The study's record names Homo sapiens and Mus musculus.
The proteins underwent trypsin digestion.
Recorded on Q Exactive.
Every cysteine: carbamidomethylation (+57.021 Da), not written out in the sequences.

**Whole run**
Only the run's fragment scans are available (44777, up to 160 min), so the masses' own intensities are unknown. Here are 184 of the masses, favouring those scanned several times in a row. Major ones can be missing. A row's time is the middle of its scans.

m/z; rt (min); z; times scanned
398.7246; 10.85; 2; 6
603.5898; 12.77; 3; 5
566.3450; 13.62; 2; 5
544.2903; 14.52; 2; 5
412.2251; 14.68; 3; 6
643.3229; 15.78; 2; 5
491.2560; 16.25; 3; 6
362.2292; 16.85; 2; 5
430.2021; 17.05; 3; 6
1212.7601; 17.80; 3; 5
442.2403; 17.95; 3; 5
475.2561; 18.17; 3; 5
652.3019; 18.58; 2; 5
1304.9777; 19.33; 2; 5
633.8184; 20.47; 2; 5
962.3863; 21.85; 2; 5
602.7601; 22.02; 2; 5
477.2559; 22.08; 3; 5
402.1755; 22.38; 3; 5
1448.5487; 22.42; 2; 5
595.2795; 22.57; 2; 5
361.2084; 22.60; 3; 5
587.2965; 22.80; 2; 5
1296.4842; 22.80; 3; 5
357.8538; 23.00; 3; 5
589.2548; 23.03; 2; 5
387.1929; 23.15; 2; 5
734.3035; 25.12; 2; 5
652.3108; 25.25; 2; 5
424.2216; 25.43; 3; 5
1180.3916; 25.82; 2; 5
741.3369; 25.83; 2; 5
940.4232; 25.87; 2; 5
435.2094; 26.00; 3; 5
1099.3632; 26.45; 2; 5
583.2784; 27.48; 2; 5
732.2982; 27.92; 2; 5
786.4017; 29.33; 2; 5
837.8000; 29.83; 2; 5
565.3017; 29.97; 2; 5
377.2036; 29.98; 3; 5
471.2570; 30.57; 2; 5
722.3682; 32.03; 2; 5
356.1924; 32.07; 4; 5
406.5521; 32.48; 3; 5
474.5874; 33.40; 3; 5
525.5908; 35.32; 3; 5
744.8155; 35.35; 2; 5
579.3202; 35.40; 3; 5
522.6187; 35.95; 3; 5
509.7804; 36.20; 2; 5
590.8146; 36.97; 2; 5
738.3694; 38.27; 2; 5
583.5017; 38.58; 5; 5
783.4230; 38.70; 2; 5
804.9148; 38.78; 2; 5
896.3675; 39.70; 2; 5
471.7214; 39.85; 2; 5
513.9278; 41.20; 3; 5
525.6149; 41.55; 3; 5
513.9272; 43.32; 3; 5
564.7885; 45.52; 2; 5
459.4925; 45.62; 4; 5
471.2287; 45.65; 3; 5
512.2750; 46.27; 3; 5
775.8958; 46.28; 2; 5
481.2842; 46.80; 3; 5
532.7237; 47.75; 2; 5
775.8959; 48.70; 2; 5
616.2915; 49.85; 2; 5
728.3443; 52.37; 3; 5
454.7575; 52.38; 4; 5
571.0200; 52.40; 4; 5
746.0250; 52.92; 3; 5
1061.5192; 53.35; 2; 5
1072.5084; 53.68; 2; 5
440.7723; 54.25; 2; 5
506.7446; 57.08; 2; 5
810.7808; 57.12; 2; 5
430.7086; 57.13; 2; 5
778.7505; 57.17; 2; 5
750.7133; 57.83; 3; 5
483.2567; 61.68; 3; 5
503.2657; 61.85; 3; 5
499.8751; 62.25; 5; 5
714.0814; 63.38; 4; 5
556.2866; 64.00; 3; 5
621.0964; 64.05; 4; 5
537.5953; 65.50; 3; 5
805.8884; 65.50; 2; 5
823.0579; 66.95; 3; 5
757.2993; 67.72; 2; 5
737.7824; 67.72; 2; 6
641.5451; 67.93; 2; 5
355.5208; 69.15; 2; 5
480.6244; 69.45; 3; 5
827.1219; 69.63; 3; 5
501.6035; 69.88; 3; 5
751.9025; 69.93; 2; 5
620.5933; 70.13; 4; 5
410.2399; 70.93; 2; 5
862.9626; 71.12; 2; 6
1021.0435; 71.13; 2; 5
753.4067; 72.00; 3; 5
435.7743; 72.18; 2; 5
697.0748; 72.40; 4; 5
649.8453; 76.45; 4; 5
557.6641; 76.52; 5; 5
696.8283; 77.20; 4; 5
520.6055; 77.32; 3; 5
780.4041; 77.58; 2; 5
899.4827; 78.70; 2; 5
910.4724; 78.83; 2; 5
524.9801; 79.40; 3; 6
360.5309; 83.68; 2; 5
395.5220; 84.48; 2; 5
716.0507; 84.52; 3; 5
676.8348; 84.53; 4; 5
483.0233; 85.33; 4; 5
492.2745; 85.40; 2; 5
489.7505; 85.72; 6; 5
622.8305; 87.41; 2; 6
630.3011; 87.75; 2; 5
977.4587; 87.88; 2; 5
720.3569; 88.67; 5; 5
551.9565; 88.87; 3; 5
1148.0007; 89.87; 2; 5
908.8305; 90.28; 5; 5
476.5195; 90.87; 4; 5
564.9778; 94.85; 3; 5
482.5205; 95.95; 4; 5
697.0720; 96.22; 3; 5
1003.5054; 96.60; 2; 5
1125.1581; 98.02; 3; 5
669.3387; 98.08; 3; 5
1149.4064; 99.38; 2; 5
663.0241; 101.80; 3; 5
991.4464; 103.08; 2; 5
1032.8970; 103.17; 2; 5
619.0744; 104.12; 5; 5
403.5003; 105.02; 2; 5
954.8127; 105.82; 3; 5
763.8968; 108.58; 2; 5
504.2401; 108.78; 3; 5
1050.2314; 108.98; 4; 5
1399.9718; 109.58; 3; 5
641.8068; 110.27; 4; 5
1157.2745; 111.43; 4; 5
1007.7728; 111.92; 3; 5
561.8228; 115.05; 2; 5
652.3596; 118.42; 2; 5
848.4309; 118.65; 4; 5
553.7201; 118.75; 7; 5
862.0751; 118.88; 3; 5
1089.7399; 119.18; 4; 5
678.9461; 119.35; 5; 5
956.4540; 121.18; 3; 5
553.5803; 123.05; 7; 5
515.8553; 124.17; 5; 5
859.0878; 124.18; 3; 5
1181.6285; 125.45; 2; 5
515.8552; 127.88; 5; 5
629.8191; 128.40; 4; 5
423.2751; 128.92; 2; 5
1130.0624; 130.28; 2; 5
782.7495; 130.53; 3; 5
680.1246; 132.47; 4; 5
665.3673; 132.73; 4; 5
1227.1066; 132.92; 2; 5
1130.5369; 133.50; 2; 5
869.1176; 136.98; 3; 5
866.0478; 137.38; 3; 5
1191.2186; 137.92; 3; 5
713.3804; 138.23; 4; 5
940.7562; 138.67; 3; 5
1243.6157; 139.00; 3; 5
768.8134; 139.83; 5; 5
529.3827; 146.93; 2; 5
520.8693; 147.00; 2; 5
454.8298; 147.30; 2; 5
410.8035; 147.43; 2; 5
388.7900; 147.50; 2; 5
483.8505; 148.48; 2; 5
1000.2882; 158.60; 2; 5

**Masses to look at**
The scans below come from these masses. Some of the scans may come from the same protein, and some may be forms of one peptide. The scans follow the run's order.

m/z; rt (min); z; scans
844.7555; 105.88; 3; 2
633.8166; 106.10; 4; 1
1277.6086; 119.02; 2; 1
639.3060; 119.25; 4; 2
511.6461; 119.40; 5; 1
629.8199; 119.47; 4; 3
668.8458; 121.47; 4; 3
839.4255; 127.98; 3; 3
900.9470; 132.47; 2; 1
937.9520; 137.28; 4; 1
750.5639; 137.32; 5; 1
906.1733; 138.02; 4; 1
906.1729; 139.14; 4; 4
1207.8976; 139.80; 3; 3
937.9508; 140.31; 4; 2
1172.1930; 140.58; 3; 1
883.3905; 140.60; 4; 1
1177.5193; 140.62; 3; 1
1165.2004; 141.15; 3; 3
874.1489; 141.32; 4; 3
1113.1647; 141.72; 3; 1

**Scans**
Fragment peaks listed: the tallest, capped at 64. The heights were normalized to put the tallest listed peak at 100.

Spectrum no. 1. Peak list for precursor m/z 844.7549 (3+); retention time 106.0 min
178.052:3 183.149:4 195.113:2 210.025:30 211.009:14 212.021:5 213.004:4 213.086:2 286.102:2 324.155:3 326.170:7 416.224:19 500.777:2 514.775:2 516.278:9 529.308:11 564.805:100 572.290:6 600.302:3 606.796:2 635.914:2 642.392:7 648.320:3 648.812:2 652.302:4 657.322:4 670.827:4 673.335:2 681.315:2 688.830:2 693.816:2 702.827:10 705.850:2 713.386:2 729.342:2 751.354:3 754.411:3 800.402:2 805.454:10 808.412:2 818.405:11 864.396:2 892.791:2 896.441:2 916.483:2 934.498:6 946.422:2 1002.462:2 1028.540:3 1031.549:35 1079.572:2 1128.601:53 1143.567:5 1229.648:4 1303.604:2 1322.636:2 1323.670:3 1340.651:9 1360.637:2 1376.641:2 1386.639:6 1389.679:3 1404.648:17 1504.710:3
Leading candidate: KKGLEM(+15.99)DPIDCTPPEYILPGSR [almost certain]
Source protein: Clustered mitochondria protein homolog (Cluh, Q5SW19, Mus musculus)
Marked peaks:
PP internal 195.11
DP internal 213.09
PPE internal 324.16
DPI internal 326.17
y(4)+ 416.22
b(9)++ 514.78
y(9)++ 516.28
y(5)+ 529.31
y(10)++ 564.81
b(10)++ 572.29
PPEYI internal 600.30
y(6)+ 642.39
b(11)++ 652.30
b(12)-H2O++ 693.82
b(12)++ 702.83
PPEYIL internal 713.39
b(13)++ 751.35
b(7)-CH4SO+ 754.41
b(7)-H2O+ 800.40
y(7)+ 805.45
b(7)+ 818.41
b(15)++ 864.40
y(8)-H2O+ 916.48
y(8)+ 934.50
b(9)+ 1028.54
y(9)+ 1031.55
b(10)-CH4SO+ 1079.57
y(10)+ 1128.60
b(10)+ 1143.57
y(11)+ 1229.65
b(11)+ 1303.60
b(12)-CH4SO+ 1340.65
b(12)-H2O+ 1386.64
y(12)+ 1389.68
b(12)+ 1404.65
y(13)+ 1504.71

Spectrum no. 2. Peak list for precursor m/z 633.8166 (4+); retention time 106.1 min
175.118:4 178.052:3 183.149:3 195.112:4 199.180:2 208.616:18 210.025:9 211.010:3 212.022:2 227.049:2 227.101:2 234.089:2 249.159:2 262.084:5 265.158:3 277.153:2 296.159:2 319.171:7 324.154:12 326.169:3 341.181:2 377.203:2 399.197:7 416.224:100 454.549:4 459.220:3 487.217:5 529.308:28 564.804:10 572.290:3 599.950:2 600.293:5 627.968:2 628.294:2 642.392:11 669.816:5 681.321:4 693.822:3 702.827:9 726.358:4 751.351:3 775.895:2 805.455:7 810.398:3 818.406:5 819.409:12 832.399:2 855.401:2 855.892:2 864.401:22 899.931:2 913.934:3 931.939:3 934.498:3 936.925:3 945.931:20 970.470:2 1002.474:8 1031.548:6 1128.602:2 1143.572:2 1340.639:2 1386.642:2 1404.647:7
The same neutral mass as scan 1, at another charge and at about the same time. Shared peaks include scan 1's y(4)+, y(5)+, y(6)+, y(7)+, y(8)+, y(9)+, y(10)+ and y(10)++.
Leading candidate: KKGLEM(+15.99)DPIDCTPPEYILPGSR [almost certain]
Source protein: Clustered mitochondria protein homolog (Cluh, Q5SW19, Mus musculus)
Marked peaks:
y(1)+ 175.12
PP internal 195.11
y(4)++ 208.62
PE internal 227.10
CT-CO internal 234.09
YI-CO internal 249.16
CT internal 262.08
y(5)++ 265.16
YI internal 277.15
TPP internal 296.16
y(3)+ 319.17
PPE internal 324.15
DPI internal 326.17
y(4)-NH3+ 399.20
y(4)+ 416.22
PPEY internal 487.22
y(5)+ 529.31
y(10)++ 564.80
b(10)++ 572.29
y(6)+ 642.39
b(12)-H2O++ 693.82
b(12)++ 702.83
b(13)++ 751.35
y(7)+ 805.46
b(7)+ 818.41
b(15)-H2O++ 855.40
b(15)-NH3++ 855.89
b(15)++ 864.40
y(8)+ 934.50
b(16)-H2O++ 936.93
b(16)++ 945.93
b(17)++ 1002.47
y(9)+ 1031.55
y(10)+ 1128.60
b(10)+ 1143.57
b(12)-H2O+ 1386.64
b(12)+ 1404.65

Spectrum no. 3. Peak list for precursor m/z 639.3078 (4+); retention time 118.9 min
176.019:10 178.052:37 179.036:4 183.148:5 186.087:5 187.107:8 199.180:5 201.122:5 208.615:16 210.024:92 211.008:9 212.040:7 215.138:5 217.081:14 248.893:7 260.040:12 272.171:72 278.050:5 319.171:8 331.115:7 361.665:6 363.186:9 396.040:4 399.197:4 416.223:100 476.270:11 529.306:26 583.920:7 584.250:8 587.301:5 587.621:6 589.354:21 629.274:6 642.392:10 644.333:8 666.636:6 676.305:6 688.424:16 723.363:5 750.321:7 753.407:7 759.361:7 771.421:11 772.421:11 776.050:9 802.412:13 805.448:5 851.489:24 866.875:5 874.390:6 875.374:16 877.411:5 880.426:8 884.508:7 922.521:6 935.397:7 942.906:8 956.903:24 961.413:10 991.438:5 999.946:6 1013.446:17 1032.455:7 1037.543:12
Leading candidate: KKGLEMDPIDCTPPEYILPGSR with a potassium ion in place of a proton (+37.956 Da) (unlocalised) [about even]
Source protein: Clustered mitochondria protein homolog (Cluh, Q5SW19, Mus musculus), if the peptide is right
Marked peaks:
y(4)++ 208.62
y(3)+ 319.17
y(4)-NH3+ 399.20
y(4)+ 416.22
y(5)+ 529.31
b(15)+++ 583.92
b(15)+++ isotope 584.25
y(6)+ 642.39
b(7)+ 802.41
y(7)+ 805.45
b(15)-NH3++ 866.88
b(15)++ 875.37
b(16)++ 956.90
y(17)-NH3++ 991.44
y(17)++ 999.95
b(17)++ 1013.45

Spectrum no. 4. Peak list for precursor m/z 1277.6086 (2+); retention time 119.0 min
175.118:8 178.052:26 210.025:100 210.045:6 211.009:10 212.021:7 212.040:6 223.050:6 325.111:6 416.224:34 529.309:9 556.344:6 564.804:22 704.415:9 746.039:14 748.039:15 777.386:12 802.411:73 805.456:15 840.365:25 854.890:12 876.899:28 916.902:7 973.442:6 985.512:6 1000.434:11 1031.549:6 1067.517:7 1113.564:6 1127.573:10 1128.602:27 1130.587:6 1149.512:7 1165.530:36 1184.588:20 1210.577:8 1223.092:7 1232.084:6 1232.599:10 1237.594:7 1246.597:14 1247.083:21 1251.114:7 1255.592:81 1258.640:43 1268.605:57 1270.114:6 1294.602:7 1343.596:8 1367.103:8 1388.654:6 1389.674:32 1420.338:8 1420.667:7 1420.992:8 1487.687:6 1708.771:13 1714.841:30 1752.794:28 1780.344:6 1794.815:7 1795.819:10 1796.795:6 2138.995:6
Leading candidate: KKGLEMDPIDCTPPEYILPGSR with a potassium ion in place of a proton (+37.956 Da); the site is not settled [about even]
Source protein: Clustered mitochondria protein homolog (Cluh, Q5SW19, Mus musculus), if the peptide is right
Marked peaks:
y(1)+ 175.12
y(4)+ 416.22
y(5)+ 529.31
b(5)+ 556.34
b(7)+ 802.41
y(7)+ 805.46
y(15)++ 876.90
y(9)+ 1031.55
y(10)+ 1128.60
y(20)++ 1149.51
b(10)+ 1165.53
parent-H2O++ 1268.61
y(12)+ 1389.67
y(15)+ 1752.79
b(18)+ 2139.00

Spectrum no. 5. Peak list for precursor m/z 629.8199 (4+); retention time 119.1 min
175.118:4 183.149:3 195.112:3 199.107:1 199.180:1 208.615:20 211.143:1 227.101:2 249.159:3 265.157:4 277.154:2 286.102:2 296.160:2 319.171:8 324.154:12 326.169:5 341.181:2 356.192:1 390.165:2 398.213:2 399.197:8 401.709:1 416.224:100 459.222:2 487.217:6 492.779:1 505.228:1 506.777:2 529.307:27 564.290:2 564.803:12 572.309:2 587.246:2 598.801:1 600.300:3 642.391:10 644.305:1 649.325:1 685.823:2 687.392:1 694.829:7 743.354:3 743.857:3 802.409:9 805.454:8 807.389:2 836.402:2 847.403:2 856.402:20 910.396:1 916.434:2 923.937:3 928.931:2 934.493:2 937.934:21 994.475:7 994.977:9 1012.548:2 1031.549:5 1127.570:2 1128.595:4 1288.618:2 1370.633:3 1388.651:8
Compared with scan 2, this peptide measures about 15.99 Da lighter. Shared peaks include that scan's y(5)+, y(5)++, y(6)+, y(7)+, y(8)+, y(9)+, y(10)+ and y(10)++. Shifted by that mass, divided by the ion's charge: scan 2's b(7)+ to 802.41, b(10)+ to 1127.57, b(10)++ to 564.29, b(12)+ to 1388.65, b(12)++ to 694.83.
Leading candidate: KKGLEMDPIDCTPPEYILPGSR [almost certain]
Source protein: Clustered mitochondria protein homolog (Cluh, Q5SW19, Mus musculus)
Marked peaks:
y(1)+ 175.12
PI-CO internal 183.15
PP internal 195.11
TP internal 199.11
y(4)++ 208.62
PI internal 211.14
PE internal 227.10
YI-CO internal 249.16
y(5)++ 265.16
YI internal 277.15
TPP internal 296.16
y(3)+ 319.17
PPE internal 324.15
DPI internal 326.17
PEY internal 390.17
y(4)-H2O+ 398.21
y(4)-NH3+ 399.20
b(7)++ 401.71
y(4)+ 416.22
PPEY internal 487.22
b(9)++ 506.78
y(5)+ 529.31
b(10)++ 564.29
y(10)++ 564.80
PIDCT internal 587.25
PPEYI internal 600.30
y(6)+ 642.39
b(11)++ 644.31
b(12)-H2O++ 685.82
b(12)++ 694.83
b(13)++ 743.35
y(13)-H2O++ 743.86
b(7)+ 802.41
y(7)+ 805.45
b(15)-H2O++ 847.40
b(15)++ 856.40
b(16)-H2O++ 928.93
y(8)+ 934.49
b(16)++ 937.93
b(17)++ 994.48
b(17)++ isotope 994.98
b(9)+ 1012.55
y(9)+ 1031.55
b(10)+ 1127.57
y(10)+ 1128.60
b(12)-H2O+ 1370.63
b(12)+ 1388.65

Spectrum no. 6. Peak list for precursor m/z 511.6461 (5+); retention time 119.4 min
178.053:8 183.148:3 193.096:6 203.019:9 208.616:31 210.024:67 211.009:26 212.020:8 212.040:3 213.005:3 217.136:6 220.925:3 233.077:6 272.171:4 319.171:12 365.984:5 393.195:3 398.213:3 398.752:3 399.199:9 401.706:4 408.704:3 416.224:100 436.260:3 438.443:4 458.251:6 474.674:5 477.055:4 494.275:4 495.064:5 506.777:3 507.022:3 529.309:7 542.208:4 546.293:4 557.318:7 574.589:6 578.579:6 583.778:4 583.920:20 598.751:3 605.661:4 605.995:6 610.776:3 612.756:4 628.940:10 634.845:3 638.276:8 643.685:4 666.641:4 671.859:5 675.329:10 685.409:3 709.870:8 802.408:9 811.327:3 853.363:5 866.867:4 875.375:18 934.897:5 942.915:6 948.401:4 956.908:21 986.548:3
Leading candidate: KKGLEMDPIDCTPPEYILPGSR + a calcium ion in place of two protons (+37.947 Da) (site open) [about even]
Source protein: Clustered mitochondria protein homolog (Cluh, Q5SW19, Mus musculus), if the peptide is right
Marked peaks:
y(4)++ 208.62
y(3)+ 319.17
b(7)-NH3++ 393.20
y(4)-H2O+ 398.21
y(4)-NH3+ 399.20
b(7)++ 401.71
y(4)+ 416.22
b(9)++ 506.78
y(5)+ 529.31
y(10)++ 583.78
b(15)+++ 583.92
b(16)+++ 638.28
b(7)+ 802.41
b(15)-NH3++ 866.87
b(15)++ 875.38
b(16)-NH3++ 948.40
b(16)++ 956.91

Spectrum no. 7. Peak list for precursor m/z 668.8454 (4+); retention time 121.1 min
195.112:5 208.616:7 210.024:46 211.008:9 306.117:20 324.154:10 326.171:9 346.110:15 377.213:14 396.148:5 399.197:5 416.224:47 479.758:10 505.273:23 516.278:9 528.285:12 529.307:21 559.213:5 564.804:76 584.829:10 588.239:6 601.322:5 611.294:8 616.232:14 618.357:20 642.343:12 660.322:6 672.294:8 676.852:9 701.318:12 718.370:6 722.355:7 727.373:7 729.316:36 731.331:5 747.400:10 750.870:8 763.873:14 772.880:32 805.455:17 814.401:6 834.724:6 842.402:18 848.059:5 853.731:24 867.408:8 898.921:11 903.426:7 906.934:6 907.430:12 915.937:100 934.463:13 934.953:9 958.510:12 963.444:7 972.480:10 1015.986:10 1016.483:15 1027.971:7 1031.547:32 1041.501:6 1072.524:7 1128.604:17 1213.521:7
Relative to scan 5, the neutral mass is about 156.10 Da heavier. Recurring here: scan 5's y(4)+, y(4)++, y(5)+, y(7)+, y(9)+, y(10)+ and y(10)++. Shifted by that mass, divided by the ion's charge: scan 5's b(7)+ to 958.51 (b(8)+ here), b(7)++ to 479.76 (b(8)++ here), b(9)++ to 584.83 (b(10)++ here), b(10)++ to 642.34 (b(11)++ here), b(11)++ to 722.36 (b(12)++ here).
Leading candidate: RKKGLEMDPIDCTPPEYILPGSR [almost certain]
Source protein: Clustered mitochondria protein homolog (Cluh, Q5SW19, Mus musculus)
Marked peaks:
y(4)++ 208.62
PPE internal 324.15
DPI internal 326.17
y(4)-NH3+ 399.20
y(4)+ 416.22
b(8)++ 479.76
y(9)++ 516.28
b(9)++ 528.29
y(5)+ 529.31
y(10)++ 564.80
b(10)++ 584.83
b(11)++ 642.34
b(12)++ 722.36
b(13)-H2O++ 763.87
b(13)++ 772.88
y(7)+ 805.46
y(16)-NH3++ 906.93
y(16)-NH3++ isotope 907.43
b(16)++ 934.46
b(8)+ 958.51
b(17)++ 1015.99
b(17)++ isotope 1016.48
y(9)+ 1031.55
b(18)++ 1072.52
y(10)+ 1128.60
Probable co-eluting peptide: LGYEEHIPGQTRDWNEELQTTR, 4+, precursor 668.82. Ions: y(3)+ 377.21, y(4)+ 505.27, y(5)+ 618.36, b(6)+ 729.32, y(6)+ 747.40, b(7)+ 842.40

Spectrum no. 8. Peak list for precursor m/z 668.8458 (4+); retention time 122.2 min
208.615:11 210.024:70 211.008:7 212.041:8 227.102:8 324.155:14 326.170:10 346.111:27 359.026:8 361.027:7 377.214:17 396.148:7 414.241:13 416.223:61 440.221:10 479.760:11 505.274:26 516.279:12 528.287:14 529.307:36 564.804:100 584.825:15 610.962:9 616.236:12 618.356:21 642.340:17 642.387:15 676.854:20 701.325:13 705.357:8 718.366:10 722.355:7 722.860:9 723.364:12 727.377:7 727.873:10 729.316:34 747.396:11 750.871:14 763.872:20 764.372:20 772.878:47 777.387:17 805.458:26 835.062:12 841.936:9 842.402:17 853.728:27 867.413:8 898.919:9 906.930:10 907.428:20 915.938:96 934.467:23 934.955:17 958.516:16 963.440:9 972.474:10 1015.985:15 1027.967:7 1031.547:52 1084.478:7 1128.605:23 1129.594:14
The same precursor as scan 7. Recurring here: scan 7's y(4)+, y(4)++, y(5)+, y(7)+, y(9)+, y(9)++, y(10)+ and y(10)++.
Leading candidate: RKKGLEMDPIDCTPPEYILPGSR [almost certain]
Source protein: Clustered mitochondria protein homolog (Cluh, Q5SW19, Mus musculus)
Marked peaks:
y(4)++ 208.62
PE internal 227.10
PPE internal 324.16
DPI internal 326.17
y(4)+ 416.22
b(8)++ 479.76
y(9)++ 516.28
b(9)++ 528.29
y(5)+ 529.31
y(10)++ 564.80
b(10)++ 584.83
b(11)++ 642.34
y(6)+ 642.39
b(12)++ 722.36
b(12)++ isotope 722.86
b(12)++ 2nd isotope 723.36
b(13)-H2O++ 763.87
b(13)-NH3++ 764.37
b(13)++ 772.88
y(7)+ 805.46
y(16)-NH3++ 906.93
y(16)-NH3++ isotope 907.43
b(8)+ 958.52
b(17)++ 1015.99
y(9)+ 1031.55
y(10)+ 1128.61
Probable co-eluting peptide: LGYEEHIPGQTRDWNEELQTTR, 4+, precursor 668.82. Ions: y(3)+ 377.21, y(4)+ 505.27, y(5)+ 618.36, b(6)+ 729.32, y(6)+ 747.40, b(7)+ 842.40

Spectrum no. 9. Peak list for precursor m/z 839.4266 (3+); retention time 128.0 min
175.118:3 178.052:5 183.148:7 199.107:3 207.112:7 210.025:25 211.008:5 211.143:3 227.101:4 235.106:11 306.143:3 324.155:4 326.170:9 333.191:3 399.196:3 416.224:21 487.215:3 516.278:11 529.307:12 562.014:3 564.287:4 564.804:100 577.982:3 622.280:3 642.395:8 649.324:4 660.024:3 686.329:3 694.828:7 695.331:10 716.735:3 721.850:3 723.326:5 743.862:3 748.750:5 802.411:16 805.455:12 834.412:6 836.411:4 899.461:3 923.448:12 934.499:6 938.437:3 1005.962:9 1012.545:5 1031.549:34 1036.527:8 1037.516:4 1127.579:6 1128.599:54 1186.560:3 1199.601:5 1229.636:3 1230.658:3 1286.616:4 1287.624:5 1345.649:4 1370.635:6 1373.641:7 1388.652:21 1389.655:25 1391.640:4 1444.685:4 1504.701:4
The same neutral mass as scan 5, in a different charge state, but 9 min later. Shared peaks include scan 5's y(4)+, y(5)+, y(6)+, y(7)+, y(8)+, y(9)+, y(10)+ and y(10)++.
Leading candidate: KKGLEMDPIDCTPPEYILPGSR [almost certain]
Source protein: Clustered mitochondria protein homolog (Cluh, Q5SW19, Mus musculus)
Marked peaks:
y(1)+ 175.12
PI-CO internal 183.15
TP internal 199.11
PI internal 211.14
PE internal 227.10
PPE-H2O internal 306.14
PPE internal 324.16
DPI internal 326.17
y(4)-NH3+ 399.20
y(4)+ 416.22
PPEY internal 487.22
y(9)++ 516.28
y(5)+ 529.31
b(10)++ 564.29
y(10)++ 564.80
y(6)+ 642.40
b(12)++ 694.83
b(12)++ isotope 695.33
b(7)+ 802.41
y(7)+ 805.46
b(8)+ 899.46
y(8)+ 934.50
b(9)+ 1012.55
y(9)+ 1031.55
b(10)+ 1127.58
y(10)+ 1128.60
y(11)+ 1229.64
b(12)-H2O+ 1370.64
b(12)+ 1388.65
b(12)+ isotope 1389.66
y(13)+ 1504.70

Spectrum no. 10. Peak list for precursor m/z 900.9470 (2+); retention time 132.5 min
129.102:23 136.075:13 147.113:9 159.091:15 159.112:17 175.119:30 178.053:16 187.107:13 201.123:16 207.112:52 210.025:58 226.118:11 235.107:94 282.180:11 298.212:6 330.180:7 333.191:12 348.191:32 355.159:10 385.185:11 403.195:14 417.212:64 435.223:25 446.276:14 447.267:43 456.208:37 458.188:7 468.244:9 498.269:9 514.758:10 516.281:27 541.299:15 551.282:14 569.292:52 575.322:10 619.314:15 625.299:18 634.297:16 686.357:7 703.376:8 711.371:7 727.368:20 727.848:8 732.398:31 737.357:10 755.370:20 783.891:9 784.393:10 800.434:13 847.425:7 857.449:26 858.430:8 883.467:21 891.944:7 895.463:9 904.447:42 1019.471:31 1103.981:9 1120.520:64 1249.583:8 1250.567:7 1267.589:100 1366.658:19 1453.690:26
Leading candidate: SFLSVFTDGDLGDSGKR [almost certain]
Source protein: Clustered mitochondria protein homolog (Cluh, Q5SW19, Mus musculus)
Marked peaks:
SV-CO internal 159.11
y(1)+ 175.12
SV internal 187.11
LS internal 201.12
a(2)+ 207.11
b(2)+ 235.11
b(3)-H2O+ 330.18
b(3)+ 348.19
b(4)-H2O+ 417.21
b(4)+ 435.22
y(4)+ 447.27
b(5)-H2O+ 516.28
y(6)+ 619.31
y(12)-H2O++ 625.30
y(12)++ 634.30
y(7)+ 732.40
y(15)++ 783.89
y(15)++ isotope 784.39
y(8)+ 847.43
y(9)+ 904.45
y(10)+ 1019.47
y(11)+ 1120.52
y(12)-H2O+ 1249.58
y(12)-NH3+ 1250.57
y(12)+ 1267.59
y(13)+ 1366.66
y(14)+ 1453.69

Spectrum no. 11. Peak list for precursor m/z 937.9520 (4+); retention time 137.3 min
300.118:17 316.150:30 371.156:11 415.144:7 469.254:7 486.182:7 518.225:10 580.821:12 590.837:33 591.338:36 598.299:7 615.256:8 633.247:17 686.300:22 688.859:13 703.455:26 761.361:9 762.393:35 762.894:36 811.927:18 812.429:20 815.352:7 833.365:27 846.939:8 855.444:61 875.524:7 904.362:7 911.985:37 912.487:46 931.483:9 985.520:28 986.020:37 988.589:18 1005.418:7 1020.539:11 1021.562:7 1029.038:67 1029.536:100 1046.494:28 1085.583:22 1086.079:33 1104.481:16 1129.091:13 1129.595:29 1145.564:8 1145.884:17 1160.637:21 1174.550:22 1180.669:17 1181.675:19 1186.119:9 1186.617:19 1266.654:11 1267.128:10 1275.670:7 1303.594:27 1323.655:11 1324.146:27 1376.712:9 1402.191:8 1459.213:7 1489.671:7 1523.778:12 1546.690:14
Leading candidate: SLDPSDAFNGVDCNSLSFLSVFTDGDLGDSGKRKK [almost certain]
Source protein: Clustered mitochondria protein homolog (Cluh, Q5SW19, Mus musculus)
Marked peaks:
DPS internal 300.12
b(3)+ 316.15
PSDA internal 371.16
DPSD internal 415.14
PSDAF internal 518.23
y(11)++ 580.82
b(6)+ 615.26
b(7)+ 686.30
y(13)++ 688.86
y(6)+ 703.46
y(14)++ 762.39
y(14)++ isotope 762.89
y(15)++ 811.93
y(15)++ isotope 812.43
b(8)-H2O+ 815.35
b(8)+ 833.37
y(16)++ 855.44
y(17)++ 911.99
y(17)++ isotope 912.49
y(18)++ 985.52
y(18)++ isotope 986.02
y(9)+ 988.59
y(19)++ 1029.04
y(19)++ isotope 1029.54
y(20)++ 1085.58
y(20)++ isotope 1086.08
y(21)++ 1129.09
y(21)++ isotope 1129.60
y(11)+ 1160.64
y(22)++ 1186.12
y(22)++ isotope 1186.62
y(12)+ 1275.67
y(24)++ 1323.66
y(24)++ isotope 1324.15
y(13)+ 1376.71
y(14)+ 1523.78

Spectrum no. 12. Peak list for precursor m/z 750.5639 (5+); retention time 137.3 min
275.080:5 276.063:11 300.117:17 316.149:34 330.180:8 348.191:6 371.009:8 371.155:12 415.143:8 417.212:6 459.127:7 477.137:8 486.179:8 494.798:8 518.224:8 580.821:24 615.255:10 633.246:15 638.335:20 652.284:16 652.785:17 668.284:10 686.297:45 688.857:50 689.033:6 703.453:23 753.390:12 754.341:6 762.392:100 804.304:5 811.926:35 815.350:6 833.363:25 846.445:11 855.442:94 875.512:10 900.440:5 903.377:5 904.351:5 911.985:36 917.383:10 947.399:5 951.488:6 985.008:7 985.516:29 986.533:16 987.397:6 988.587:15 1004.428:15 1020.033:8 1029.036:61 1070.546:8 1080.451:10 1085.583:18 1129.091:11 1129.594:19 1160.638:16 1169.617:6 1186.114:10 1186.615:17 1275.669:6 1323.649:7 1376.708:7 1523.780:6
Same neutral mass as scan 11, at another charge and at about the same time. Shared peaks include that scan's y(16)++, y(17)++, y(18)++, y(19)++, y(20)++, y(21)++, y(22)++ and y(24)++.
Leading candidate: SLDPSDAFNGVDCNSLSFLSVFTDGDLGDSGKRKK [almost certain]
Source protein: Clustered mitochondria protein homolog (Cluh, Q5SW19, Mus musculus)
Marked peaks:
CN internal 275.08
DC internal 276.06
DPS internal 300.12
b(3)+ 316.15
LSF-H2O internal 330.18
LSF internal 348.19
PSDA internal 371.16
DPSD internal 415.14
DCNS internal 477.14
y(9)++ 494.80
PSDAF internal 518.22
y(11)++ 580.82
b(6)+ 615.26
y(12)++ 638.34
b(7)-H2O+ 668.28
b(7)+ 686.30
y(13)++ 688.86
y(6)+ 703.45
y(14)-H2O++ 753.39
y(14)++ 762.39
y(15)++ 811.93
b(8)-H2O+ 815.35
b(8)+ 833.36
y(16)-H2O++ 846.45
y(16)++ 855.44
y(17)++ 911.99
b(9)+ 947.40
y(18)++ 985.52
b(10)-NH3+ 987.40
y(9)+ 988.59
b(10)+ 1004.43
y(19)-H2O++ 1020.03
y(19)++ 1029.04
y(20)++ 1085.58
y(21)++ 1129.09
y(21)++ isotope 1129.59
y(11)+ 1160.64
y(22)++ 1186.11
y(22)++ isotope 1186.62
y(12)+ 1275.67
y(24)++ 1323.65
y(13)+ 1376.71
y(14)+ 1523.78

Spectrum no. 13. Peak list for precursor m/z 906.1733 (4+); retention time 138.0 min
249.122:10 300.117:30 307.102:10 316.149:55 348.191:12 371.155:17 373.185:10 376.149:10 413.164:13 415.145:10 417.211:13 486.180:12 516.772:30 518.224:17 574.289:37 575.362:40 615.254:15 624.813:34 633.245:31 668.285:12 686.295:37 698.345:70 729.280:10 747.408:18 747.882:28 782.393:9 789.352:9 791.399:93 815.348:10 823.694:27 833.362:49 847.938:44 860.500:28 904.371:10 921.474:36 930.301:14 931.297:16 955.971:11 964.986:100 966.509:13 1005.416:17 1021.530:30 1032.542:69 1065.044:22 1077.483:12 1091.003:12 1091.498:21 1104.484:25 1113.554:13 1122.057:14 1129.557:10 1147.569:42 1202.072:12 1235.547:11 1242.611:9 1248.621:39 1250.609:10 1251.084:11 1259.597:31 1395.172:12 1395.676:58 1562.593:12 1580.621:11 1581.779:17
Against scan 11, the neutral mass is about 127.11 Da lighter. Recurring here: scan 11's b(3)+, b(6)+, b(7)+ and b(8)+.
Leading candidate: SLDPSDAFN(+0.98)GVDCNSLSFLSVFTDGDLGDSGKRK [highly likely]
Source protein: Clustered mitochondria protein homolog (Cluh, Q5SW19, Mus musculus)
Marked peaks:
FT internal 249.12
DPS internal 300.12
b(3)+ 316.15
LSF internal 348.19
PSDA internal 371.16
DPSD internal 415.15
y(10)++ 516.77
PSDAF internal 518.22
y(11)++ 574.29
y(5)+ 575.36
b(6)+ 615.25
y(12)++ 624.81
b(7)-H2O+ 668.29
b(7)+ 686.30
y(13)++ 698.35
y(7)+ 747.41
y(14)++ 747.88
y(15)-H2O++ 782.39
y(15)++ 791.40
b(8)-H2O+ 815.35
b(8)+ 833.36
y(16)++ 847.94
y(8)+ 860.50
y(17)++ 921.47
y(18)-H2O++ 955.97
y(18)++ 964.99
b(10)+ 1005.42
y(19)++ 1021.53
y(10)+ 1032.54
y(20)++ 1065.04
b(11)+ 1104.48
y(21)-NH3++ 1113.55
y(21)++ 1122.06
y(11)-H2O+ 1129.56
y(11)+ 1147.57
y(22)++ 1202.07
y(12)+ 1248.62
y(23)-H2O++ 1250.61
y(23)-NH3++ 1251.08
y(23)++ 1259.60
y(26)++ 1395.17
y(13)+ 1395.68
b(15)-H2O+ 1562.59
b(15)+ 1580.62
y(15)+ 1581.78

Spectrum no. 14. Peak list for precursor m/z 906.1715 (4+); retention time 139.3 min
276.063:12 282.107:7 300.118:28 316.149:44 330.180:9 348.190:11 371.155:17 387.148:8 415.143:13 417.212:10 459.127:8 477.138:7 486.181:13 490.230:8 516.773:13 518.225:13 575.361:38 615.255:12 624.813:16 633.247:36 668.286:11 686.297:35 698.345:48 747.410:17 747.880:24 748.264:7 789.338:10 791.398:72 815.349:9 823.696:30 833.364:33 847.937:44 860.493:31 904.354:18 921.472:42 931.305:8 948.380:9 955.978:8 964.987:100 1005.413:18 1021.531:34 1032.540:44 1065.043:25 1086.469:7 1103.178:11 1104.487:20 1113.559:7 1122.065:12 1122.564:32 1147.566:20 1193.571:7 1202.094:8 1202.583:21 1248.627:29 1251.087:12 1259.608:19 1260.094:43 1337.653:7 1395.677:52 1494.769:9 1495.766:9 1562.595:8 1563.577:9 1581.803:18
The same precursor as scan 13. Shared peaks include scan 13's y(16)++, y(17)++, y(18)++, y(19)++, y(20)++, y(21)++, y(22)++ and y(23)++.
Leading candidate: SLDPSDAFN(+0.98)GVDCNSLSFLSVFTDGDLGDSGKRK [highly likely]
Source protein: Clustered mitochondria protein homolog (Cluh, Q5SW19, Mus musculus)
Marked peaks:
DC internal 276.06
DPS-H2O internal 282.11
DPS internal 300.12
b(3)+ 316.15
LSF-H2O internal 330.18
LSF internal 348.19
PSDA internal 371.16
N(+0.98)GVD internal 387.15
DPSD internal 415.14
DCNS internal 477.14
y(10)++ 516.77
PSDAF internal 518.23
y(5)+ 575.36
b(6)+ 615.26
y(12)++ 624.81
PSDAFN(+0.98) internal 633.25
b(7)-H2O+ 668.29
b(7)+ 686.30
y(13)++ 698.35
y(7)+ 747.41
y(14)++ 747.88
y(15)++ 791.40
b(8)-H2O+ 815.35
b(8)+ 833.36
y(16)++ 847.94
y(8)+ 860.49
y(17)++ 921.47
y(18)-H2O++ 955.98
y(18)++ 964.99
b(10)+ 1005.41
y(19)++ 1021.53
y(10)+ 1032.54
y(20)++ 1065.04
b(11)-H2O+ 1086.47
b(11)+ 1104.49
y(21)-NH3++ 1113.56
y(21)++ 1122.07
y(11)+ 1147.57
y(22)-NH3++ 1193.57
y(22)++ 1202.09
y(12)+ 1248.63
y(23)-NH3++ 1251.09
y(23)++ 1259.61
y(25)++ 1337.65
y(13)+ 1395.68
b(15)-H2O+ 1562.60
b(15)-NH3+ 1563.58

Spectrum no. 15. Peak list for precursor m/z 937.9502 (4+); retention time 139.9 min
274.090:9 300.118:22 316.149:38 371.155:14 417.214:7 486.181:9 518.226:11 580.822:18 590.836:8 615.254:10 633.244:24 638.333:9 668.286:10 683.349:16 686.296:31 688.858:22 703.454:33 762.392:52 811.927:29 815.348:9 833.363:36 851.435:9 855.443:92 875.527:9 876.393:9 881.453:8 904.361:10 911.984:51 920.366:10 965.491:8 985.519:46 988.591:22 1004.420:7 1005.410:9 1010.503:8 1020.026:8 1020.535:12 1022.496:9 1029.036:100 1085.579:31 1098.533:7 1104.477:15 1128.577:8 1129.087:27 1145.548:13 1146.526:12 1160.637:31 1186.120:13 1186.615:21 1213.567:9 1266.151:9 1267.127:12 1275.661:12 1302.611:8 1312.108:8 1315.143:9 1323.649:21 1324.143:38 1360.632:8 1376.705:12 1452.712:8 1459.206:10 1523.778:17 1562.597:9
The same precursor as scan 11, but 3 min later. Recurring here: that scan's y(16)++, y(17)++, y(18)++, y(19)++, y(20)++, y(21)++, y(22)++ and y(24)++.
Leading candidate: SLDPSDAFNGVDCNSLSFLSVFTDGDLGDSGKRKK [almost certain]
Source protein: Clustered mitochondria protein homolog (Cluh, Q5SW19, Mus musculus)
Marked peaks:
DPS internal 300.12
b(3)+ 316.15
PSDA internal 371.16
PSDAF internal 518.23
y(11)++ 580.82
b(6)+ 615.25
y(12)++ 638.33
b(7)-H2O+ 668.29
b(7)+ 686.30
y(13)++ 688.86
y(6)+ 703.45
y(14)++ 762.39
y(15)++ 811.93
b(8)-H2O+ 815.35
b(8)+ 833.36
y(16)++ 855.44
y(17)++ 911.98
y(18)++ 985.52
y(9)+ 988.59
b(10)+ 1004.42
y(19)-H2O++ 1020.03
y(19)-H2O++ isotope 1020.54
y(19)++ 1029.04
y(20)++ 1085.58
y(21)++ 1129.09
y(11)+ 1160.64
y(22)++ 1186.12
y(22)++ isotope 1186.62
y(12)+ 1275.66
y(24)-NH3++ 1315.14
y(24)++ 1323.65
y(24)++ isotope 1324.14
y(13)+ 1376.71
y(14)+ 1523.78
b(15)-NH3+ 1562.60

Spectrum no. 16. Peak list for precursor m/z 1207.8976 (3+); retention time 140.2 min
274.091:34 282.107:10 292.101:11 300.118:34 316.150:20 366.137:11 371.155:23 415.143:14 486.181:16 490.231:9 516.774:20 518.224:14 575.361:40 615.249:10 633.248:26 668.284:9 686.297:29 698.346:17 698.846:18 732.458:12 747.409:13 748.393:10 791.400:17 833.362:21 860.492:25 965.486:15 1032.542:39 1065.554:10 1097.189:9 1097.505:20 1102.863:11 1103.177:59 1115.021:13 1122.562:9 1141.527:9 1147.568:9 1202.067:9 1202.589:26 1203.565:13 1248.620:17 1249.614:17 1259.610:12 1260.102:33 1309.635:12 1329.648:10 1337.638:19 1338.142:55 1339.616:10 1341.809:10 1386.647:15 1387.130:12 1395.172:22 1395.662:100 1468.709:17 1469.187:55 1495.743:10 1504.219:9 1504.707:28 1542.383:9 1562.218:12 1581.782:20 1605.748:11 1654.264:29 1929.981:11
Leading candidate: unassigned

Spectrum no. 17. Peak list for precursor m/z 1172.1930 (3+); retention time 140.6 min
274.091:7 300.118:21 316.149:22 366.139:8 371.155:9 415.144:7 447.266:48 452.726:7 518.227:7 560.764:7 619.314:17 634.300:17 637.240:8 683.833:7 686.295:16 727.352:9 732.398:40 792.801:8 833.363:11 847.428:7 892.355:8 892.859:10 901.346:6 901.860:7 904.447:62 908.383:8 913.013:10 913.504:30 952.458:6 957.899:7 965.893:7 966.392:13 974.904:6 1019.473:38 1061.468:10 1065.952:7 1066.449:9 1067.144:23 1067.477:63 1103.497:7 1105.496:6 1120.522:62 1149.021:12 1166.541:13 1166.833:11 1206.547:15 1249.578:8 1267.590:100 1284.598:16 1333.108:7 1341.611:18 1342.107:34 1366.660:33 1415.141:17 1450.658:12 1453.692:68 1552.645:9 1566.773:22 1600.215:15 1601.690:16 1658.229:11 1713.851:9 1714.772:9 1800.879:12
Compared with scan 15, the neutral mass is about 234.21 Da lighter. Shared peaks include that scan's b(3)+, b(7)+ and b(8)+. Shifted by that mass, divided by the ion's charge: scan 15's y(24)++ to 1206.55 (y(22)++ here).
Leading candidate: SLDPSDAFNGVDCNSLSFLSVFTDGDLGDSGKR + a sodium ion in place of a proton (+21.982 Da) (site open) [highly likely]
Source protein: Clustered mitochondria protein homolog (Cluh, Q5SW19, Mus musculus)
Marked peaks:
DPS internal 300.12
b(3)+ 316.15
PSDA internal 371.16
DPSD internal 415.14
y(4)+ 447.27
y(9)++ 452.73
PSDAF internal 518.23
y(11)++ 560.76
y(6)+ 619.31
y(12)++ 634.30
y(13)++ 683.83
b(7)+ 686.30
y(14)++ 727.35
y(7)+ 732.40
b(8)+ 833.36
y(8)+ 847.43
y(9)+ 904.45
y(10)+ 1019.47
y(30)+++ 1067.14
y(30)+++ isotope 1067.48
b(11)+ 1103.50
y(11)+ 1120.52
y(22)++ 1206.55
y(12)-H2O+ 1249.58
y(12)+ 1267.59
y(24)++ 1284.60
y(25)++ 1341.61
y(25)++ isotope 1342.11
y(13)+ 1366.66
y(26)++ 1415.14
y(27)++ 1450.66
y(14)+ 1453.69
y(15)+ 1566.77
y(30)++ 1600.22
y(16)+ 1713.85
y(17)+ 1800.88

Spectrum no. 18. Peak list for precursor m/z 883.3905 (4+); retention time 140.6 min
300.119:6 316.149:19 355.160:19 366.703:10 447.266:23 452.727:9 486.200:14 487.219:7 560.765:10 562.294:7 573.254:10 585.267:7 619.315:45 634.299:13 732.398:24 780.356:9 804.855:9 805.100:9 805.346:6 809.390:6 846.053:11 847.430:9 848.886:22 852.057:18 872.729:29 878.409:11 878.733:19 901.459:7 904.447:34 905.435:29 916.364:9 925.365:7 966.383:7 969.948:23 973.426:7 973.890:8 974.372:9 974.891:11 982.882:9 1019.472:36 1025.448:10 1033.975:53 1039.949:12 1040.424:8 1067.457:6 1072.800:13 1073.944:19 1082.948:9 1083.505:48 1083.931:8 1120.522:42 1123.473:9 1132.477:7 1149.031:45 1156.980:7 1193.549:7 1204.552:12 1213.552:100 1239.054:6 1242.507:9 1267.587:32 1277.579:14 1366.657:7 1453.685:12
Leading candidate: SLDPSDAFNGVDCNSLSFLSVFTDGDLGDSGKR plus a calcium ion in place of two protons (+37.947 Da), site not determined [about even]
Source protein: Clustered mitochondria protein homolog (Cluh, Q5SW19, Mus musculus), if the peptide is right
Marked peaks:
DPS internal 300.12
b(3)+ 316.15
y(7)++ 366.70
y(4)+ 447.27
y(9)++ 452.73
y(11)++ 560.77
y(5)+ 562.29
y(6)+ 619.32
y(12)++ 634.30
y(7)+ 732.40
y(8)+ 847.43
y(9)+ 904.45
y(10)+ 1019.47
y(11)+ 1120.52
y(12)+ 1267.59
y(13)+ 1366.66
y(14)+ 1453.69

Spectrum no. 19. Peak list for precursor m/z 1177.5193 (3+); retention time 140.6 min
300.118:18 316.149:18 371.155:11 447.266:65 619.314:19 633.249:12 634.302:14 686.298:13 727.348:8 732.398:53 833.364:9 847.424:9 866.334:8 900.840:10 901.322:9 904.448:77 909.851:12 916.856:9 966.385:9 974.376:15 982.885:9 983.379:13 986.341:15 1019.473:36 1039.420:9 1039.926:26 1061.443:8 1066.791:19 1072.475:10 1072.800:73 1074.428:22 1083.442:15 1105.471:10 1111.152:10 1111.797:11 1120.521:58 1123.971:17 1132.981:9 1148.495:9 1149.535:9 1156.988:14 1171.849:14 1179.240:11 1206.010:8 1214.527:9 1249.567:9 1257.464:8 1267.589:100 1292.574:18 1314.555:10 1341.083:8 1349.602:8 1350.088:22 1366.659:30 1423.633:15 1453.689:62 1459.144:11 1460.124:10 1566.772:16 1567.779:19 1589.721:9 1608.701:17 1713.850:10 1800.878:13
Compared with scan 17, this peptide measures about 15.98 Da heavier. The peaks in common include that scan's y(12)+, y(12)++, y(13)+, y(14)+, y(14)++, y(15)+, y(16)+ and y(17)+. Moved by the same mass, divided by the ion's charge: that scan's y(22)++ to 1214.53, y(24)++ to 1292.57, y(25)++ to 1349.60, y(30)+++ to 1072.48.
Leading candidate: SLDPSDAFNGVDCNSLSFLSVFTDGDLGDSGKR, carrying a potassium ion in place of a proton (+37.956 Da) at an undetermined site [highly likely]
Source protein: Clustered mitochondria protein homolog (Cluh, Q5SW19, Mus musculus)
Marked peaks:
DPS internal 300.12
b(3)+ 316.15
PSDA internal 371.16
y(4)+ 447.27
y(6)+ 619.31
y(12)++ 634.30
b(7)+ 686.30
y(14)++ 727.35
y(7)+ 732.40
b(8)+ 833.36
y(8)+ 847.42
y(9)+ 904.45
y(10)+ 1019.47
y(30)+++ 1072.48
y(11)+ 1120.52
parent-NH3+++ 1171.85
y(22)-NH3++ 1206.01
y(22)++ 1214.53
y(12)+ 1267.59
y(24)++ 1292.57
y(25)-NH3++ 1341.08
y(25)++ 1349.60
y(13)+ 1366.66
y(14)+ 1453.69
y(15)+ 1566.77
y(15)+ isotope 1567.78
y(16)+ 1713.85
y(17)+ 1800.88

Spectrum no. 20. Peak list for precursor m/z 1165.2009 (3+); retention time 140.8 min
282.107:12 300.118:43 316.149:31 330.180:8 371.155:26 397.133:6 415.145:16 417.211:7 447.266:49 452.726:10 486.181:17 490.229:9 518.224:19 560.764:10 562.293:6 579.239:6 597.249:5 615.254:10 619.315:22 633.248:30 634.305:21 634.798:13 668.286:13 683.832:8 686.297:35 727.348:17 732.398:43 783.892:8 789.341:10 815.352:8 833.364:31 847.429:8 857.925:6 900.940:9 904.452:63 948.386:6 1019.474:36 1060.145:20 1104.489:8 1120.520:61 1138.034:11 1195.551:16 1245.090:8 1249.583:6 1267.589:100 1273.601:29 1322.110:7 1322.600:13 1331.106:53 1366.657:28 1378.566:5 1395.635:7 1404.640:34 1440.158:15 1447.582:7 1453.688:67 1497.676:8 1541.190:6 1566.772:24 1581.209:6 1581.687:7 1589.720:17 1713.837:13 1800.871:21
Against scan 14, the neutral mass is about 128.08 Da lighter. Shared peaks include that scan's b(3)+, b(7)+, b(8)+ and b(11)+. Shifted by that mass, divided by the ion's charge: that scan's y(10)+ to 904.45 (y(9)+ here), y(10)++ to 452.73 (y(9)++ here), y(11)+ to 1019.47 (y(10)+ here), y(12)++ to 560.76 (y(11)++ here), y(13)+ to 1267.59 (y(12)+ here).
Leading candidate: SLDPSDAFN(+0.98)GVDCNSLSFLSVFTDGDLGDSGKR [almost certain]
Source protein: Clustered mitochondria protein homolog (Cluh, Q5SW19, Mus musculus)
Marked peaks:
DPS-H2O internal 282.11
DPS internal 300.12
b(3)+ 316.15
PSDA internal 371.16
DPSD internal 415.15
y(4)+ 447.27
y(9)++ 452.73
PSDAF internal 518.22
y(11)++ 560.76
y(5)+ 562.29
b(6)-H2O+ 597.25
y(6)+ 619.32
PSDAFN(+0.98) internal 633.25
b(7)-H2O+ 668.29
y(13)++ 683.83
b(7)+ 686.30
y(14)++ 727.35
y(7)+ 732.40
y(15)++ 783.89
b(8)-H2O+ 815.35
b(8)+ 833.36
y(8)+ 847.43
y(17)++ 900.94
y(9)+ 904.45
b(9)+ 948.39
y(10)+ 1019.47
y(30)+++ 1060.15
b(11)+ 1104.49
y(11)+ 1120.52
y(21)++ 1138.03
y(22)++ 1195.55
y(23)++ 1245.09
y(12)-H2O+ 1249.58
y(12)+ 1267.59
y(24)++ 1273.60
y(25)-H2O++ 1322.11
y(25)-NH3++ 1322.60
y(25)++ 1331.11
y(13)+ 1366.66
y(26)-H2O++ 1395.64
y(26)++ 1404.64
y(27)++ 1440.16
y(14)+ 1453.69
y(28)++ 1497.68
y(29)++ 1541.19
y(15)+ 1566.77
y(30)-NH3++ 1581.21
y(30)++ 1589.72
y(16)+ 1713.84
y(17)+ 1800.87

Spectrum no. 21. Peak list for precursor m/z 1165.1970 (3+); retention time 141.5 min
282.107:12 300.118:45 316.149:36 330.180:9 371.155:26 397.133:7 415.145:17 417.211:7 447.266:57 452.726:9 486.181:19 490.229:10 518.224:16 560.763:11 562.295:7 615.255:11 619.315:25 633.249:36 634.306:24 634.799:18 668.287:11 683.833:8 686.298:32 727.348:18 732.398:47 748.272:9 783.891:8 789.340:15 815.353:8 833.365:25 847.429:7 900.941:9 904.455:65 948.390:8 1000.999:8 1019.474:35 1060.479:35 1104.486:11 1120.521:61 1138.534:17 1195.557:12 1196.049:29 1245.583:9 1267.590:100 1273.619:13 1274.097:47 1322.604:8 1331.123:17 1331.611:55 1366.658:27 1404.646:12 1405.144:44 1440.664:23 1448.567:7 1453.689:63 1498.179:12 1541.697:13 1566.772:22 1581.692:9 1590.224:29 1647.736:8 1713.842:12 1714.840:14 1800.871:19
The same precursor as scan 20. A modification may sit on another residue here, which would move the fragments between the two sites. Shared peaks include scan 20's y(14)+, y(14)++, y(15)+, y(15)++, y(16)+, y(17)+, y(17)++ and y(26)++.
Leading candidate: SLDPSDAFNGVDCN(+0.98)SLSFLSVFTDGDLGDSGKR [more likely than not]; alternatively SLDPSDAFN(+0.98)GVDCNSLSFLSVFTDGDLGDSGKR [less likely]
Localization is not certain.
Source protein: Clustered mitochondria protein homolog (Cluh, Q5SW19, Mus musculus)
Marked peaks (best match):
DPS-H2O internal 282.11
DPS internal 300.12
b(3)+ 316.15
PSDA internal 371.16
DPSD internal 415.15
y(4)+ 447.27
y(9)++ 452.73
PSDAF internal 518.22
y(11)++ 560.76
y(5)+ 562.30
b(6)+ 615.26
y(6)+ 619.32
b(7)-H2O+ 668.29
y(13)++ 683.83
b(7)+ 686.30
y(14)++ 727.35
y(7)+ 732.40
y(15)++ 783.89
b(8)-H2O+ 815.35
b(8)+ 833.37
y(8)+ 847.43
y(17)++ 900.94
y(9)+ 904.46
y(19)++ 1001.00
y(10)+ 1019.47
y(11)+ 1120.52
y(21)++ 1138.53
y(22)++ 1196.05
y(23)++ 1245.58
y(12)+ 1267.59
y(24)++ 1274.10
y(25)-NH3++ 1322.60
y(13)+ 1366.66
y(26)++ 1404.65
y(14)+ 1453.69
y(15)+ 1566.77
y(16)+ 1713.84
y(16)+ isotope 1714.84
y(17)+ 1800.87

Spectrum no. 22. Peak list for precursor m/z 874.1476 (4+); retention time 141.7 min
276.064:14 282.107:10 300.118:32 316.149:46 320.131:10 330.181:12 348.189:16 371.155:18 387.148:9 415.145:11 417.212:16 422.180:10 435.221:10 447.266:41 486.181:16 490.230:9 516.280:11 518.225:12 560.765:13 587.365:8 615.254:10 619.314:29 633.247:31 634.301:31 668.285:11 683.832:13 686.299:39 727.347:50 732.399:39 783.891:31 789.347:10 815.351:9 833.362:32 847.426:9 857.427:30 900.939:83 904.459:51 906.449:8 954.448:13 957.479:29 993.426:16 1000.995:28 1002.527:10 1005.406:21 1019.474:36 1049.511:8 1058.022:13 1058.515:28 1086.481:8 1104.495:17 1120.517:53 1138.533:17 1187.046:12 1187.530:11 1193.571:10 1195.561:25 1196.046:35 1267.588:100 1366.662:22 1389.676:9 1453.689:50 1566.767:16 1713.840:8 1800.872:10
Same neutral mass as scan 20, in a different charge state. Recurring here: that scan's y(14)+, y(14)++, y(15)+, y(15)++, y(16)+, y(17)+, y(17)++ and y(22)++.
Leading candidate: SLDPSDAFN(+0.98)GVDCNSLSFLSVFTDGDLGDSGKR [more likely than not]; alternatively SLDPSDAFNGVDCN(+0.98)SLSFLSVFTDGDLGDSGKR [less likely]
Localization is not certain.
Source protein: Clustered mitochondria protein homolog (Cluh, Q5SW19, Mus musculus)
Marked peaks (best match):
DC internal 276.06
DPS-H2O internal 282.11
DPS internal 300.12
b(3)+ 316.15
LSF-H2O internal 330.18
LSF internal 348.19
PSDA internal 371.16
N(+0.98)GVD internal 387.15
DPSD internal 415.15
SLSF internal 435.22
y(4)+ 447.27
PSDAF internal 518.23
y(11)++ 560.77
b(6)+ 615.25
y(6)+ 619.31
PSDAFN(+0.98) internal 633.25
y(12)++ 634.30
b(7)-H2O+ 668.29
y(13)++ 683.83
b(7)+ 686.30
y(14)++ 727.35
y(7)+ 732.40
y(15)++ 783.89
b(8)-H2O+ 815.35
b(8)+ 833.36
y(8)+ 847.43
y(16)++ 857.43
y(17)++ 900.94
y(18)++ 957.48
y(19)++ 1001.00
b(10)+ 1005.41
y(10)+ 1019.47
y(20)-NH3++ 1049.51
y(20)++ 1058.02
y(20)++ isotope 1058.52
b(11)-H2O+ 1086.48
b(11)+ 1104.50
y(11)+ 1120.52
y(22)-NH3++ 1187.05
y(22)++ 1195.56
y(12)+ 1267.59
y(13)+ 1366.66
y(14)+ 1453.69
y(15)+ 1566.77
y(16)+ 1713.84
y(17)+ 1800.87

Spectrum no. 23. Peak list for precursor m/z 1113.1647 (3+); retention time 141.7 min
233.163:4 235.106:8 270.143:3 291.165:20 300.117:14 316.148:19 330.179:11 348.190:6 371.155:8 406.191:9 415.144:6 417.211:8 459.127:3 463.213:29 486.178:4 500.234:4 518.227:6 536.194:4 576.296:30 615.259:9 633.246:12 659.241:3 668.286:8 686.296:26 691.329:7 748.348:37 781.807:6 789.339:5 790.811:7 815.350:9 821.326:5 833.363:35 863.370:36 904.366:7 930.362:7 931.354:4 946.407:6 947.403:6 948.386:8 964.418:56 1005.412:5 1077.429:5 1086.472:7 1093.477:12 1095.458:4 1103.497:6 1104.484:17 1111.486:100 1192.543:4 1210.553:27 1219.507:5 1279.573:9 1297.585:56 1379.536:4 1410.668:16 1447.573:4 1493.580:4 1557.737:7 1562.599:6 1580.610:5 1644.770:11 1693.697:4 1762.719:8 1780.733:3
Against scan 20, this peptide measures about 156.11 Da lighter. The peaks in common include scan 20's b(3)+, b(7)+, b(8)+, b(9)+ and b(11)+. Moved by the same mass: that scan's y(4)+ to 291.17 (y(3)+ here), y(5)+ to 406.19 (y(4)+ here), y(6)+ to 463.21 (y(5)+ here), y(7)+ to 576.30 (y(6)+ here), y(8)+ to 691.33 (y(7)+ here).
Leading candidate: SLDPSDAFN(+0.98)GVDCNSLSFLSVFTDGDLGDSGK [highly likely]
Source protein: Clustered mitochondria protein homolog (Cluh, Q5SW19, Mus musculus)
Marked peaks:
SF internal 235.11
y(3)+ 291.17
DPS internal 300.12
b(3)+ 316.15
LSF-H2O internal 330.18
LSF internal 348.19
PSDA internal 371.16
y(4)+ 406.19
DPSD internal 415.14
y(5)+ 463.21
b(5)+ 500.23
y(6)+ 576.30
b(6)+ 615.26
PSDAFN(+0.98) internal 633.25
b(7)-H2O+ 668.29
b(7)+ 686.30
y(7)+ 691.33
y(8)+ 748.35
b(8)-H2O+ 815.35
b(8)+ 833.36
y(9)+ 863.37
y(10)-H2O+ 946.41
y(10)-H2O+ isotope 947.40
b(9)+ 948.39
y(10)+ 964.42
b(10)+ 1005.41
b(11)-H2O+ 1086.47
y(11)-H2O+ 1093.48
b(11)+ 1104.48
y(11)+ 1111.49
y(12)-H2O+ 1192.54
y(12)+ 1210.55
b(12)+ 1219.51
y(13)-H2O+ 1279.57
y(13)+ 1297.59
b(13)+ 1379.54
y(14)+ 1410.67
b(14)+ 1493.58
y(15)+ 1557.74
b(15)-H2O+ 1562.60
b(15)+ 1580.61
y(16)+ 1644.77
b(16)+ 1693.70
b(17)-H2O+ 1762.72
b(17)+ 1780.73

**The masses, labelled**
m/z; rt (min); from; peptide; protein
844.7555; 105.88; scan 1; KKGLEM(+15.99)DPIDCTPPEYILPGSR; Cluh
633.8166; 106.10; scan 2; KKGLEM(+15.99)DPIDCTPPEYILPGSR; Cluh
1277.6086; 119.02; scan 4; KKGLEMDPIDCTPPEYILPGSR, carrying a potassium ion in place of a proton (+37.956 Da) at an undetermined site (only a guess); Cluh, if the peptide is right
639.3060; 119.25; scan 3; KKGLEMDPIDCTPPEYILPGSR with a potassium ion in place of a proton (+37.956 Da) (unlocalised) (only a guess); Cluh, if the peptide is right
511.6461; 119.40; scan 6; KKGLEMDPIDCTPPEYILPGSR and a calcium ion in place of two protons (+37.947 Da), position not fixed by the fragments (only a guess); Cluh, if the peptide is right
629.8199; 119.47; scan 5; KKGLEMDPIDCTPPEYILPGSR; Cluh
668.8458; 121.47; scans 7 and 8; RKKGLEMDPIDCTPPEYILPGSR; Cluh
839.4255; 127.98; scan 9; KKGLEMDPIDCTPPEYILPGSR; Cluh
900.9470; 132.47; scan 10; SFLSVFTDGDLGDSGKR; Cluh
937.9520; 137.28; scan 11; SLDPSDAFNGVDCNSLSFLSVFTDGDLGDSGKRKK; Cluh
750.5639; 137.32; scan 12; SLDPSDAFNGVDCNSLSFLSVFTDGDLGDSGKRKK; Cluh
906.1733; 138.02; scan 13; SLDPSDAFN(+0.98)GVDCNSLSFLSVFTDGDLGDSGKRK; Cluh
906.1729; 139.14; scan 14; SLDPSDAFN(+0.98)GVDCNSLSFLSVFTDGDLGDSGKRK; Cluh
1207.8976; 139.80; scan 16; unassigned; -
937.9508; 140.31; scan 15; SLDPSDAFNGVDCNSLSFLSVFTDGDLGDSGKRKK; Cluh
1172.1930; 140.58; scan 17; SLDPSDAFNGVDCNSLSFLSVFTDGDLGDSGKR plus a sodium ion in place of a proton (+21.982 Da), site not determined; Cluh
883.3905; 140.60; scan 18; SLDPSDAFNGVDCNSLSFLSVFTDGDLGDSGKR + a calcium ion in place of two protons (+37.947 Da) (site open) (only a guess); Cluh, if the peptide is right
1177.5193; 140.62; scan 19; SLDPSDAFNGVDCNSLSFLSVFTDGDLGDSGKR + a potassium ion in place of a proton (+37.956 Da) (site open); Cluh
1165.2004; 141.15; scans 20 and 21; SLDPSDAFN(+0.98)GVDCNSLSFLSVFTDGDLGDSGKR; Cluh
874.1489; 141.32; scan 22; SLDPSDAFN(+0.98)GVDCNSLSFLSVFTDGDLGDSGKR (site uncertain); Cluh
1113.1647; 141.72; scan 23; SLDPSDAFN(+0.98)GVDCNSLSFLSVFTDGDLGDSGK; Cluh

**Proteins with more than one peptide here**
- Scans 1, 2, 5, 7, 8, 9, 10, 11, 12, 13, 14, 15, 17, 19, 20, 21, 22 and 23: 7 peptides of Clustered mitochondria protein homolog (Cluh, Q5SW19, Mus musculus). These scans cover residues 141-195 of its 1315 residues. Scans 3, 4, 6 and 18 may belong here too.